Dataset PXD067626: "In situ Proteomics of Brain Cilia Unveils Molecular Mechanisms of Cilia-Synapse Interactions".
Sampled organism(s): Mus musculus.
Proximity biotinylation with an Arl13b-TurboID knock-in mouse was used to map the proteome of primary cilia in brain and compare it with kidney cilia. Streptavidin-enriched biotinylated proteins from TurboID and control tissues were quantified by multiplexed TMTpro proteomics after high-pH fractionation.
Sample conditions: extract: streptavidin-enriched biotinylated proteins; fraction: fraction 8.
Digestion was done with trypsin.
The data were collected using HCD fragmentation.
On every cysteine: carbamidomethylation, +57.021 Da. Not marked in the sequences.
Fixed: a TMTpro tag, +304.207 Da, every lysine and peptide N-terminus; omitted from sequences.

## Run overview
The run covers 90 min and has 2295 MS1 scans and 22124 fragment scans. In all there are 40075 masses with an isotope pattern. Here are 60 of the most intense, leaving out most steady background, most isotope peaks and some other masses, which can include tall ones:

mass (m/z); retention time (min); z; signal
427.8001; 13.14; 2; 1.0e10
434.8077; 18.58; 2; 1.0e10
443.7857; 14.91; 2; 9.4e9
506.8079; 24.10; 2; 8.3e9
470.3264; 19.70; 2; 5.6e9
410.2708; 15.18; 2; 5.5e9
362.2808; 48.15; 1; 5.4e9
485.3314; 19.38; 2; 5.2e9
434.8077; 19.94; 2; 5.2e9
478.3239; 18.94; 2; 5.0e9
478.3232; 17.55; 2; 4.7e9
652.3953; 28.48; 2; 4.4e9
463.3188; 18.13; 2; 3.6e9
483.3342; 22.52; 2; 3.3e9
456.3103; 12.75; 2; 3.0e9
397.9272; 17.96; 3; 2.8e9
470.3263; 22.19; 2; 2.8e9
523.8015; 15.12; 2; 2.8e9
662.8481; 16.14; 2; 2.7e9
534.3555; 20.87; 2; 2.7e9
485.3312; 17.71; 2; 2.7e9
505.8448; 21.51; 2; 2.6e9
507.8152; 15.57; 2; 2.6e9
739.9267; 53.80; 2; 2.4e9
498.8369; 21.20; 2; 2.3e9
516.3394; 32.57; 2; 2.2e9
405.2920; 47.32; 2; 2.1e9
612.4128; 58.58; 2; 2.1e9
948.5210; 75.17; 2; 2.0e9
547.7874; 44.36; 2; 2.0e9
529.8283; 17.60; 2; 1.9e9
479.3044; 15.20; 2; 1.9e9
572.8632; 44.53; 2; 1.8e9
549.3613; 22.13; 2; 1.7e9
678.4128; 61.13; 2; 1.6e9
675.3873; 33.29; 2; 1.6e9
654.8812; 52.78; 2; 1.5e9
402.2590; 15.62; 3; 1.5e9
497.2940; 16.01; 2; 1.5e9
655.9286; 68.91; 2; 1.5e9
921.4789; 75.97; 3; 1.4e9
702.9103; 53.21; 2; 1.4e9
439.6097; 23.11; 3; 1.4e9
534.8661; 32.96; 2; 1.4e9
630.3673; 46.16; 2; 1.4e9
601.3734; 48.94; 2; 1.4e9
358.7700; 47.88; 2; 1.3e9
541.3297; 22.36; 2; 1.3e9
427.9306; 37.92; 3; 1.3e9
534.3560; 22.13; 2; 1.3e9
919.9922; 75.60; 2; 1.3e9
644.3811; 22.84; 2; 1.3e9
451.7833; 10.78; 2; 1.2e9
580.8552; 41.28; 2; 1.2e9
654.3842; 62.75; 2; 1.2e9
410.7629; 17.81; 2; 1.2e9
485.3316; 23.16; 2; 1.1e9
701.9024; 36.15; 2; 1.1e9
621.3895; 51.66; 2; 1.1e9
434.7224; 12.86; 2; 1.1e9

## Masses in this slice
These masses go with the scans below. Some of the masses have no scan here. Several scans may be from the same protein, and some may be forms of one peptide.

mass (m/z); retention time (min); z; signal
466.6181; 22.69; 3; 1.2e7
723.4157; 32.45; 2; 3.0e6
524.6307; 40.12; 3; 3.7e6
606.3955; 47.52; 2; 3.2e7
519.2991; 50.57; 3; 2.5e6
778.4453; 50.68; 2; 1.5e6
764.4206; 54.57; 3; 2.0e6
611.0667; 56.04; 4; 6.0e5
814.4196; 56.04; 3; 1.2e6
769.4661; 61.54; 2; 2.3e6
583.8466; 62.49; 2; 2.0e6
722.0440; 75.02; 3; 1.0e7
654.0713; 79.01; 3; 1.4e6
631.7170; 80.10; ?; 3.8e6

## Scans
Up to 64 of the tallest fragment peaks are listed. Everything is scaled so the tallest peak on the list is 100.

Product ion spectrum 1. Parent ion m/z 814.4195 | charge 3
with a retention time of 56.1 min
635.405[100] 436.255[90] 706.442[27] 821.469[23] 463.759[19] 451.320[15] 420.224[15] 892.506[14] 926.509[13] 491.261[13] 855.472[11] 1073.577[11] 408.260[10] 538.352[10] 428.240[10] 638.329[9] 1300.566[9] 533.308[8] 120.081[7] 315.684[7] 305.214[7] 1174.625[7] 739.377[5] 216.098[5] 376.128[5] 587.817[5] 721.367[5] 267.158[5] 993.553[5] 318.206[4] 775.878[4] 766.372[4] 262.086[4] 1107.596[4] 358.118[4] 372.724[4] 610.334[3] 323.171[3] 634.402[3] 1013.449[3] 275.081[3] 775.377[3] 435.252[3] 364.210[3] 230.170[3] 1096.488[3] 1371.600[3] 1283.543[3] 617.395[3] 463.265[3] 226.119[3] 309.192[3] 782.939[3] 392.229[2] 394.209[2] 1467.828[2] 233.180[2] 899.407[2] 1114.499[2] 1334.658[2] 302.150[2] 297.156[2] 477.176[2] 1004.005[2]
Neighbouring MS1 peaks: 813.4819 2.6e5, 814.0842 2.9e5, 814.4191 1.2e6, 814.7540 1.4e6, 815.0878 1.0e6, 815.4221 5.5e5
Labelled peaks:
y1	451.320
y2	538.352
y3	635.405
y3^2	318.206
y4	706.442
y5	821.469
y6	892.506
y7	993.553
y8	1107.596
b1	436.255
b2	533.308
b5	855.472
b6	926.509
b7	1073.577
b8	1174.625
b9	1334.658
y3-H2O	617.395
a1	408.260
internal NT	216.098
internal PQ	226.119
internal TC	262.086
internal CN	275.081
internal PQA	297.156
internal PPQ	323.171
internal TCN-H2O	358.118
internal TCN	376.128
internal PPQA	394.209
internal PPPQ	420.224
internal TCNT	477.176
internal PPPQA	491.261
internal PPPQAF	638.329
imm F	120.081
tag ion	305.214
Peptide: MPPPQAFTCNTADAPSK
Conf.: 99%
Protein: Mitochondrial Rho GTPase 1 (Rhot1, Q8BG51)

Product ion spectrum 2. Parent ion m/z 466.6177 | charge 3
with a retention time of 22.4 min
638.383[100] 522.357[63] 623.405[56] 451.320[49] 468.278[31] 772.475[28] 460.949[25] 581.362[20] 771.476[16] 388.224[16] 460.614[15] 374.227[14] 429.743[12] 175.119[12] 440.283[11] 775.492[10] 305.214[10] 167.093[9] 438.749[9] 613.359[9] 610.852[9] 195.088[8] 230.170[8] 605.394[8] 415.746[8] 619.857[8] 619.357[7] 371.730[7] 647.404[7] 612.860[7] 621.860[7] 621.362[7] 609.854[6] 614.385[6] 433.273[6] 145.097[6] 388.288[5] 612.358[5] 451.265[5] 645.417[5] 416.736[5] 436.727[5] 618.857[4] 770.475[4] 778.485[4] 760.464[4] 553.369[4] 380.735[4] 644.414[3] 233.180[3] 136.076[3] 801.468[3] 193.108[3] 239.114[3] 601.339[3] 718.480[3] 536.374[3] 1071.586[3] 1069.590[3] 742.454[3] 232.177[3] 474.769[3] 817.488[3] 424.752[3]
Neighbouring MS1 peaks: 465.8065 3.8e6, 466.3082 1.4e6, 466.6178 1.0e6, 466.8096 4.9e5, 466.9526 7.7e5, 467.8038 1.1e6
Labelled peaks:
y1	451.320
y2	522.357
y3	623.405
y4	760.464
y4^2	380.735
y5	817.488
b1	468.278
b2	581.362
b3	638.383
b4^2	388.224
b5^2	438.749
y3-H2O	605.394
y4-H2O	742.454
y4-H2O^2	371.730
b5-H2O^2	429.743
a1	440.283
a2	553.369
precursor-H2O^3	460.614
internal GH-CO	167.093
internal GH	195.088
internal HT	239.114
imm Y	136.076
tag ion	305.214
precursor-H2O^3 13C	460.949
Peptide: YLGHTAK
Conf.: 99%
Protein: Stress-70 protein, mitochondrial (Hspa9, P38647)

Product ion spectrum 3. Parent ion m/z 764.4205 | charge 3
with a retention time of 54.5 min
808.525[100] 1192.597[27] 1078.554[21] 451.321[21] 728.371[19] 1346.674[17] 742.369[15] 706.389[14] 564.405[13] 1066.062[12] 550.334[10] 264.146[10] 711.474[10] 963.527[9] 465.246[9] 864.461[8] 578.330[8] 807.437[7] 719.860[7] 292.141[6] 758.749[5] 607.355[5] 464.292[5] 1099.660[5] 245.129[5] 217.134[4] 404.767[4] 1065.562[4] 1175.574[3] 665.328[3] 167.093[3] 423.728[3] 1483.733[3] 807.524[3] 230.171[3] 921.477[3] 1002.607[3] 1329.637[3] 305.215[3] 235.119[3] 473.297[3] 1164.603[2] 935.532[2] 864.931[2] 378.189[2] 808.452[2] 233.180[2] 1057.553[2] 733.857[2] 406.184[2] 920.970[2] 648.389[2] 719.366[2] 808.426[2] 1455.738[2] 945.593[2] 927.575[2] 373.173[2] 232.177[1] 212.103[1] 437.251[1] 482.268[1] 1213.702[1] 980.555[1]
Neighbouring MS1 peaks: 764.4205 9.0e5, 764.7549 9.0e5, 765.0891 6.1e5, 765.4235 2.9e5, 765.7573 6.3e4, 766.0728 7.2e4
Labelled peaks:
y1	451.321
y2	564.405
y3	711.474
y4	808.525
y4^2	404.767
y5	945.593
y5^2	473.297
y6	1002.607
y7	1099.660
y7^2	550.334
y8	1213.702
y8^2	607.355
b1	465.246
b2	578.330
b3	706.389
b4	807.437
b5	864.461
b6	963.527
b7	1078.554
b8	1192.597
b10	1346.674
b11	1483.733
b11^2	742.369
b14^2	920.970
b8-NH3	1175.574
b10-NH3	1329.637
b11-NH3^2	733.857
a1	437.251
a6	935.532
a8	1164.603
a11	1455.738
precursor-NH3^3	758.749
internal NP	212.103
internal PF-CO	217.134
internal HP	235.119
internal PF	245.129
internal PGH	292.141
internal TGVD	373.173
internal NPGH	406.184
tag ion	305.215
b14^2 13C	921.477
Peptide: CIQTGVDNPGHPFIK
Conf.: 99%
Protein: Creatine kinase U-type, mitochondrial (Ckmt1, P30275) (or a close relative)

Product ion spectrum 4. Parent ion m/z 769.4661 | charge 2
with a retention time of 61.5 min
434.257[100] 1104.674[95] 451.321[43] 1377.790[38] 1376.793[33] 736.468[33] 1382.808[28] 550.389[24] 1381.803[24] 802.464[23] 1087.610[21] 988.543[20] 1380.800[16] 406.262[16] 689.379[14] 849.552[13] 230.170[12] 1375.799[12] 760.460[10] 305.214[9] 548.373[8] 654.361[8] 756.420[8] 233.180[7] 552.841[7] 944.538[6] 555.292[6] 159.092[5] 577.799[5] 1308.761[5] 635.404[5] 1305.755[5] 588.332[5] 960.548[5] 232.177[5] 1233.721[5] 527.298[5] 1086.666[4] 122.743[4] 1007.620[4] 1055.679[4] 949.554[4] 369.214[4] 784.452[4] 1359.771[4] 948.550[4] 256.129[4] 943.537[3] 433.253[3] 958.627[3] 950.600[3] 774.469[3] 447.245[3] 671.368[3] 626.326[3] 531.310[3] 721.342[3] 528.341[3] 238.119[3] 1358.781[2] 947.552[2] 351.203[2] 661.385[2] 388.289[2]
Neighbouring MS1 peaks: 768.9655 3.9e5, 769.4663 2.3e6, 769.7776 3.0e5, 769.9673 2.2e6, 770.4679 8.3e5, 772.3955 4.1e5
Labelled peaks:
y1	451.321
y2	550.389
y3	736.468
y4	849.552
y5	950.600
y6	1007.620
y7	1104.674
y7^2	552.841
b1	434.257
b2	531.310
b3	588.332
b4	689.379
b5	802.464
b6	988.543
b7	1087.610
y7-H2O	1086.666
b4-H2O	671.368
b5-H2O	784.452
a1	406.262
a4	661.385
a5	774.469
a6	960.548
precursor-H2O^2	760.460
internal PGT-H2O	238.119
internal PGT	256.129
internal PGTL	369.214
internal PGTLW	555.292
internal PGTLWV	654.361
imm W	159.092
tag ion	305.214
Peptide: EPGTLWVK
Conf.: 99%
Protein: Nuclear receptor coactivator 7 (Ncoa7, Q6DFV7)

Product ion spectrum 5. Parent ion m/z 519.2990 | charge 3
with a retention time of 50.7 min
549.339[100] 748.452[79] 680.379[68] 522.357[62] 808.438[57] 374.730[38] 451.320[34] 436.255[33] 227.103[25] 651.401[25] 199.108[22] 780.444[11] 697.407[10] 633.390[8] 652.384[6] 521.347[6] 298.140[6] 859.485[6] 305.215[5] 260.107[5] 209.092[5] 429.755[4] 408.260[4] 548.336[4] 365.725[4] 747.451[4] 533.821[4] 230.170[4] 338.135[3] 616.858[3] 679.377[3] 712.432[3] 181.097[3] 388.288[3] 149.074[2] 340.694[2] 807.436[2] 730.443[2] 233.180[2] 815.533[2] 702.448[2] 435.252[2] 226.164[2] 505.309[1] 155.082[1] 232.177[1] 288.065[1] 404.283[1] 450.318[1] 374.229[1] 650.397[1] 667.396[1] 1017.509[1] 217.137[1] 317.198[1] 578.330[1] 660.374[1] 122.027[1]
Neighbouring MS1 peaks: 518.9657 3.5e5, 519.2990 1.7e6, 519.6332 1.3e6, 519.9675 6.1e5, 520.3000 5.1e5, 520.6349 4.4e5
Labelled peaks:
y1	451.320
y1^2	226.164
y2	522.357
y3	651.401
y4	748.452
y4^2	374.730
b1	436.255
b2	549.339
b3	680.379
b4	808.438
y3-H2O	633.390
y3-H2O^2	317.198
y4-H2O	730.443
y4-H2O^2	365.725
y5-NH3	859.485
y5-H2O^2	429.755
b6-NH3	1017.509
a1	408.260
a2	521.347
a3	652.384
a4	780.444
internal PE-CO	199.108
internal PE-H2O	209.092
internal PE	227.103
internal MQ	260.107
internal PEA	298.140
tag ion	305.215
Peptide: MLMQPEAK
Conf.: 99%
Protein: LanC-like protein 2 (Lancl2, Q9JJK2)

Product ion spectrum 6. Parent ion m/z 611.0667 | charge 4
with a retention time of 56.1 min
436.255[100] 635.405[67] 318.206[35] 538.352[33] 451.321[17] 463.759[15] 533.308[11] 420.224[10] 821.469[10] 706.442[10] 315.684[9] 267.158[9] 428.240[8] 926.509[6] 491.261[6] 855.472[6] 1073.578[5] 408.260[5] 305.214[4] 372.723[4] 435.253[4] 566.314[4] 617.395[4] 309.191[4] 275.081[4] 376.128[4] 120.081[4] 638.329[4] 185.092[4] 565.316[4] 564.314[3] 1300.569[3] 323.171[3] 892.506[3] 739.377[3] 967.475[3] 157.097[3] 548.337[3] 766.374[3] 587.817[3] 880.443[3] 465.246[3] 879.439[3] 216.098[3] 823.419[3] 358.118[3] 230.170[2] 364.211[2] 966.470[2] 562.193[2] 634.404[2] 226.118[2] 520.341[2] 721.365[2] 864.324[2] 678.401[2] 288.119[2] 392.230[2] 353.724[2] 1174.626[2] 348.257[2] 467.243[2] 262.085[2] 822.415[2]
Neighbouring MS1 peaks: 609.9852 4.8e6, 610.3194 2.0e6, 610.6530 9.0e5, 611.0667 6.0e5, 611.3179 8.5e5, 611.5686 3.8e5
Same neutral mass as scan 1, at another charge and at about the same time. Recurring here: that scan's b8, y1, y2, y3, y3^2, y4, y5 and y6.
Labelled peaks:
y1	451.321
y2	538.352
y3	635.405
y3^2	318.206
y4	706.442
y4^2	353.724
y5	821.469
y6	892.506
b1	436.255
b2	533.308
b5	855.472
b6	926.509
b7	1073.578
b8	1174.626
y2-H2O	520.341
y3-H2O	617.395
a1	408.260
internal PS-CO	157.097
internal PS	185.092
internal NT	216.098
internal PQ	226.118
internal TC	262.085
internal CN	275.081
internal TAD	288.119
internal PPQ	323.171
internal TCN-H2O	358.118
internal TCN	376.128
internal PPPQ	420.224
internal PPPQA	491.261
internal PPPQAF	638.329
imm F	120.081
tag ion	305.214
Peptide: MPPPQAFTCNTADAPSK
Conf.: 99%
Protein: Mitochondrial Rho GTPase 1 (Rhot1, Q8BG51)

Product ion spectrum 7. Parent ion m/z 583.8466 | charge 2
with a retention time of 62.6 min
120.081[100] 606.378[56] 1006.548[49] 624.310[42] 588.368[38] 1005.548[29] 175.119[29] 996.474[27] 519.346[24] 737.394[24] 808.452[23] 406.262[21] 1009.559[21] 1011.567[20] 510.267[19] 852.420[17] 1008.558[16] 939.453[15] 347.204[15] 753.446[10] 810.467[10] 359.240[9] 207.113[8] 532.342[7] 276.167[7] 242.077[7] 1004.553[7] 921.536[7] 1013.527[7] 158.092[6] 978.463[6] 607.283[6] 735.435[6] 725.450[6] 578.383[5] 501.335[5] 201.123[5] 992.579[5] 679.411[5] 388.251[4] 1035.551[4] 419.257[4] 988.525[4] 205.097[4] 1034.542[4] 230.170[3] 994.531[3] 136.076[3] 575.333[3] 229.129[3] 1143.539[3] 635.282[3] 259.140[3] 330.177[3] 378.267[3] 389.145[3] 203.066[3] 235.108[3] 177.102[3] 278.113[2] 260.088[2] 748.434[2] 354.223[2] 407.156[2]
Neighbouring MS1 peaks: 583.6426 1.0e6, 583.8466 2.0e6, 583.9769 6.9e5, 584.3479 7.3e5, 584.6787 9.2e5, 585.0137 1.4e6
Labelled peaks:
y1	175.119
y3	359.240
y6	748.434
b1	419.257
b2	532.342
b3	679.411
b4	808.452
b5	921.536
b6	992.579
y1-NH3	158.092
y2-NH3	229.129
precursor-NH3^2	575.333
imm F	120.081
Peptide: NLFELAR
Conf.: 98%
Protein: Vacuolar protein sorting-associated protein 4A (Vps4a, Q8VEJ9)
Likely co-fragmented peptide: TLSFGSDLNYATR (3+, m/z 583.64): y2 276.167, y3 347.204, y4 510.267, b2 519.346, b3 606.378, y5 624.310, y6 737.394, b4 753.446, b5 810.467, y7 852.420, y8 939.453, y9 996.474, y10 1143.539

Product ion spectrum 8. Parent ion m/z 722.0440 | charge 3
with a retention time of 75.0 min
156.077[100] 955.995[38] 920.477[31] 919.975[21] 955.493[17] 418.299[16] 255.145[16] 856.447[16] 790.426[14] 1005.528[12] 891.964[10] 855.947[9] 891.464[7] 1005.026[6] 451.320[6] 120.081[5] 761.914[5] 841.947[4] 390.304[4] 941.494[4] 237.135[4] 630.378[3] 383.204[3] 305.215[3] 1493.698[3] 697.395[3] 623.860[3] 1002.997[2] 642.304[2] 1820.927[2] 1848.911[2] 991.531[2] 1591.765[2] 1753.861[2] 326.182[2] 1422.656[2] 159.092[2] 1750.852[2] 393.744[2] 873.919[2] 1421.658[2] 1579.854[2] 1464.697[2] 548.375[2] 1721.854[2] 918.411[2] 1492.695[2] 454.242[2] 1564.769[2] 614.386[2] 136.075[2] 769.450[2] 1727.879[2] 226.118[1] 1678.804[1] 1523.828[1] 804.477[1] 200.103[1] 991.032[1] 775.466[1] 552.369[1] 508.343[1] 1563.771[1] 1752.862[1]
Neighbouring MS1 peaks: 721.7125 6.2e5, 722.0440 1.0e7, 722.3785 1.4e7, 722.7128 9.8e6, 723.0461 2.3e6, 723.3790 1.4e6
Labelled peaks:
y1	156.077
y2	255.145
y3	326.182
y4	383.204
y5	454.242
y7	642.304
y9	918.411
y16^2	873.919
b1	418.299
b3	630.378
b4^2	393.744
b8^2	623.860
b9^2	697.395
b10^2	761.914
b11	1579.854
b11^2	790.426
b12^2	855.947
b13^2	891.464
b14^2	919.975
b15^2	955.493
b16^2	1005.026
y2-H2O	237.135
b4-NH3	769.450
b14-H2O	1820.927
a1	390.304
internal AGA	200.103
imm F	120.081
imm Y	136.075
tag ion	305.215
b12^2 13C	856.447
b13^2 13C	891.964
b14^2 13C	920.477
b15^2 13C	955.995
b16^2 13C	1005.528
Peptide: IPDRPYSLFEGMAGAVH
Conf.: 99%
Protein: LanC-like protein 2 (Lancl2, Q9JJK2)

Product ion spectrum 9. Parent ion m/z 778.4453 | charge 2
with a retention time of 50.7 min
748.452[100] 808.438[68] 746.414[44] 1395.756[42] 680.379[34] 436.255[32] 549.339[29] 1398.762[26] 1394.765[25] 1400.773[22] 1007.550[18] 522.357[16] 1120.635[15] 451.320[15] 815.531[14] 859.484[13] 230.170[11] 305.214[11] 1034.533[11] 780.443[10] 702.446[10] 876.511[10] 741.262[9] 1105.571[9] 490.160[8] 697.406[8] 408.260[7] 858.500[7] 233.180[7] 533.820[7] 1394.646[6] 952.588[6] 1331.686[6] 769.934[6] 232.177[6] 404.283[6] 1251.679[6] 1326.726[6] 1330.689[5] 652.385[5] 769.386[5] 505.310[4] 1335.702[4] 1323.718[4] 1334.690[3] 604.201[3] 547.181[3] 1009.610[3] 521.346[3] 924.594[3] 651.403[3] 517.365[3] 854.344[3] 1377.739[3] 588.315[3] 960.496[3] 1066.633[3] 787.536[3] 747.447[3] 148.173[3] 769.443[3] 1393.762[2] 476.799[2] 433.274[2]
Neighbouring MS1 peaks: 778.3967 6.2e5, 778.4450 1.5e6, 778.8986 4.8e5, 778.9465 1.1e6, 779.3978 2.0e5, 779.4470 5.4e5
Same neutral mass as scan 5, in a different charge state and at about the same time. Shared peaks include scan 5's b1, b2, b3, b4, y1, y2, y3 and y4.
Labelled peaks:
y1	451.320
y2	522.357
y3	651.403
y4	748.452
y5	876.511
y6	1007.550
y7	1120.635
b1	436.255
b2	549.339
b3	680.379
b4	808.438
b6	1034.533
b7	1105.571
y5-H2O	858.500
y5-NH3	859.484
a1	408.260
a2	521.346
a3	652.385
a4	780.443
precursor-H2O^2	769.443
precursor-NH3^2	769.934
tag ion	305.214
Peptide: MLMQPEAK
Conf.: 99%
Protein: LanC-like protein 2 (Lancl2, Q9JJK2)

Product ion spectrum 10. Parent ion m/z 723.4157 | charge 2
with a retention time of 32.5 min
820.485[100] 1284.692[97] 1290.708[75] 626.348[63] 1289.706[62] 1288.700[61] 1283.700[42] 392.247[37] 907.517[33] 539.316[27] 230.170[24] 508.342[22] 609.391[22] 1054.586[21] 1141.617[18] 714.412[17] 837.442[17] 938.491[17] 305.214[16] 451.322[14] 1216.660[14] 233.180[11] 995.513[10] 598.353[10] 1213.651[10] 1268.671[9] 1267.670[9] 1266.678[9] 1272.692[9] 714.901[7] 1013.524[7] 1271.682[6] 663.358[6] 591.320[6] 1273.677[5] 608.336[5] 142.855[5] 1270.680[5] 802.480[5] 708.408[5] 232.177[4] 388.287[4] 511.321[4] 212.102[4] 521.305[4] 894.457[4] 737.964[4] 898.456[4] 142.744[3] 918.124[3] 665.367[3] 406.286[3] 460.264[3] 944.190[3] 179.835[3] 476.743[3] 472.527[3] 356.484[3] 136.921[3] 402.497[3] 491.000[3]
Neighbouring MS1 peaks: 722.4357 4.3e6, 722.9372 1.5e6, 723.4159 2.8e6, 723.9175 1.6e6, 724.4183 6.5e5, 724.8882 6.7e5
Labelled peaks:
y1	451.322
y2	508.342
y3	609.391
y5	820.485
y6	907.517
y7	1054.586
b1	392.247
b2	539.316
b3	626.348
b5	837.442
b6	938.491
b7	995.513
y5-H2O	802.480
b2-H2O	521.305
b3-H2O	608.336
a2	511.321
a3	598.353
precursor-H2O^2	714.412
precursor-NH3^2	714.901
internal PN	212.102
tag ion	305.214
Peptide: SFSPNTGK
Conf.: 99%
Protein: Non-selective voltage-gated ion channel VDAC1 (Vdac1, Q60932)

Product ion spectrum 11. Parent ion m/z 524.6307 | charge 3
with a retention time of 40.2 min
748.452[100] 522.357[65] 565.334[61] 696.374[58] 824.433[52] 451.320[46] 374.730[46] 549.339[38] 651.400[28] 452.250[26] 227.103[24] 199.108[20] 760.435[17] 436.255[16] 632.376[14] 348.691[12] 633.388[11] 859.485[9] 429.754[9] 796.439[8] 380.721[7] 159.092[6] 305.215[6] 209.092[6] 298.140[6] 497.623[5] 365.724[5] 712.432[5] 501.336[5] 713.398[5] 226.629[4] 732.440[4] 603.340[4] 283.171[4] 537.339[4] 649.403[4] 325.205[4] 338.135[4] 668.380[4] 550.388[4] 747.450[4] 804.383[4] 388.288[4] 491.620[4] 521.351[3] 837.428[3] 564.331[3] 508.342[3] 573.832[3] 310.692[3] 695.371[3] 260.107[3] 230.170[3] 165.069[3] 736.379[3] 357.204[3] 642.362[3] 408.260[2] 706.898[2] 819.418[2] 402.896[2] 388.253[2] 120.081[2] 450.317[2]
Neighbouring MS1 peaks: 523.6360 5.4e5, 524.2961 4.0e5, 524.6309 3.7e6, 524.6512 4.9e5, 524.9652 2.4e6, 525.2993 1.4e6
Against scan 9, the neutral mass is about 15.99 Da heavier. The peaks in common include scan 9's y1, y2, y3 and y4. Moved by the same mass: that scan's b1 to 452.250, b2 to 565.334, b3 to 696.374, b4 to 824.433.
Labelled peaks:
y1	451.320
y2	522.357
y3	651.400
y4	748.452
y4^2	374.730
b1	452.250
b2	565.334
b3	696.374
b4	824.433
y3-H2O	633.388
y4-H2O^2	365.724
y5-NH3	859.485
y5-H2O^2	429.754
b2-CH4SO	501.336
b3-CH4SO	632.376
b4-CH4SO	760.435
a2	537.339
a3	668.380
a4	796.439
internal PE-CO	199.108
internal PE-H2O	209.092
internal PE	227.103
internal MQ	260.107
internal PEA	298.140
tag ion	305.215
Peptide: M[Oxidation]LMQPEAK
Conf.: 95%
Alternatives: MLM[Oxidation]QPEAK (5%)
Protein: LanC-like protein 2 (Lancl2, Q9JJK2)

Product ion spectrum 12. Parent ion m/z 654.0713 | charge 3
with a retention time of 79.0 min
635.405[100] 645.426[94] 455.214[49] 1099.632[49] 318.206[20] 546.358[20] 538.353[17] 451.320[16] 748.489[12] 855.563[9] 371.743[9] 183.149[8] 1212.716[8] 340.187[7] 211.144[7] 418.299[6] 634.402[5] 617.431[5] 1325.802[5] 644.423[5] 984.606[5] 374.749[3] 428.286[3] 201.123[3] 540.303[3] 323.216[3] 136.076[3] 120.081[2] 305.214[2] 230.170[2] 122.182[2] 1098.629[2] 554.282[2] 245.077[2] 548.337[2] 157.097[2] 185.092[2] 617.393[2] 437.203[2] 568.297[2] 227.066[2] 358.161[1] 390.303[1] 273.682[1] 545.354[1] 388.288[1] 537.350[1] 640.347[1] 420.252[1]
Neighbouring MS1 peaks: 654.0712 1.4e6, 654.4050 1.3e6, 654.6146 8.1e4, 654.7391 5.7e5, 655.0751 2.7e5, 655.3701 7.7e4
Labelled peaks:
y1	451.320
y2	538.353
y3	635.405
y3^2	318.206
y4	748.489
y4^2	374.749
b1	418.299
b2	546.358
b3	645.426
b5	855.563
b6	984.606
b7	1099.632
b8	1212.716
b9	1325.802
y3-H2O	617.393
a1	390.303
a3	617.431
internal PS-CO	157.097
internal PI-CO	183.149
internal PS	185.092
internal PI	211.144
internal ED-H2O	227.066
internal ED	245.077
internal PIE	340.187
internal IED	358.161
internal PIED	455.214
internal PIEDI	568.297
tag ion	305.214
Peptide: IQVPIEDILPSK
Conf.: 99%
Protein: Nuclear receptor coactivator 7 (Ncoa7, Q6DFV7)

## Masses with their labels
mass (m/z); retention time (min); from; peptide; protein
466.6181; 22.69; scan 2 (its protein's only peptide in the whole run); YLGHTAK; Hspa9 (rests on one peptide)
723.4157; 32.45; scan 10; SFSPNTGK; Vdac1
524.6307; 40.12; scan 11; M[Oxidation]LMQPEAK (site uncertain); Lancl2
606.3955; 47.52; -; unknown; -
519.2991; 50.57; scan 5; MLMQPEAK; Lancl2
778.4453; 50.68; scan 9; MLMQPEAK; Lancl2
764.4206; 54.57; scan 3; CIQTGVDNPGHPFIK; Ckmt1 (or a close relative)
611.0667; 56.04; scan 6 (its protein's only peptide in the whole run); MPPPQAFTCNTADAPSK; Rhot1 (rests on one peptide)
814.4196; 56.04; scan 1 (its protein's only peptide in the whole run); MPPPQAFTCNTADAPSK; Rhot1 (rests on one peptide)
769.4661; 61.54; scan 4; EPGTLWVK; Ncoa7
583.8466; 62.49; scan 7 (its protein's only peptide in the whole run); NLFELAR; Vps4a (rests on one peptide)
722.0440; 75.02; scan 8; IPDRPYSLFEGMAGAVH; Lancl2
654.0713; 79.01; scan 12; IQVPIEDILPSK; Ncoa7
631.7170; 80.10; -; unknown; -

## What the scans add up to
- Scans 4 and 12: 2 peptides of Nuclear receptor coactivator 7 (Ncoa7, Q6DFV7). These scans cover residues 575-582 and 636-647 of its 943 residues.
- Scans 5, 8, 9 and 11: 2 peptides of LanC-like protein 2 (Lancl2, Q9JJK2). These scans cover residues 272-279 and 410-426 of its 450 residues.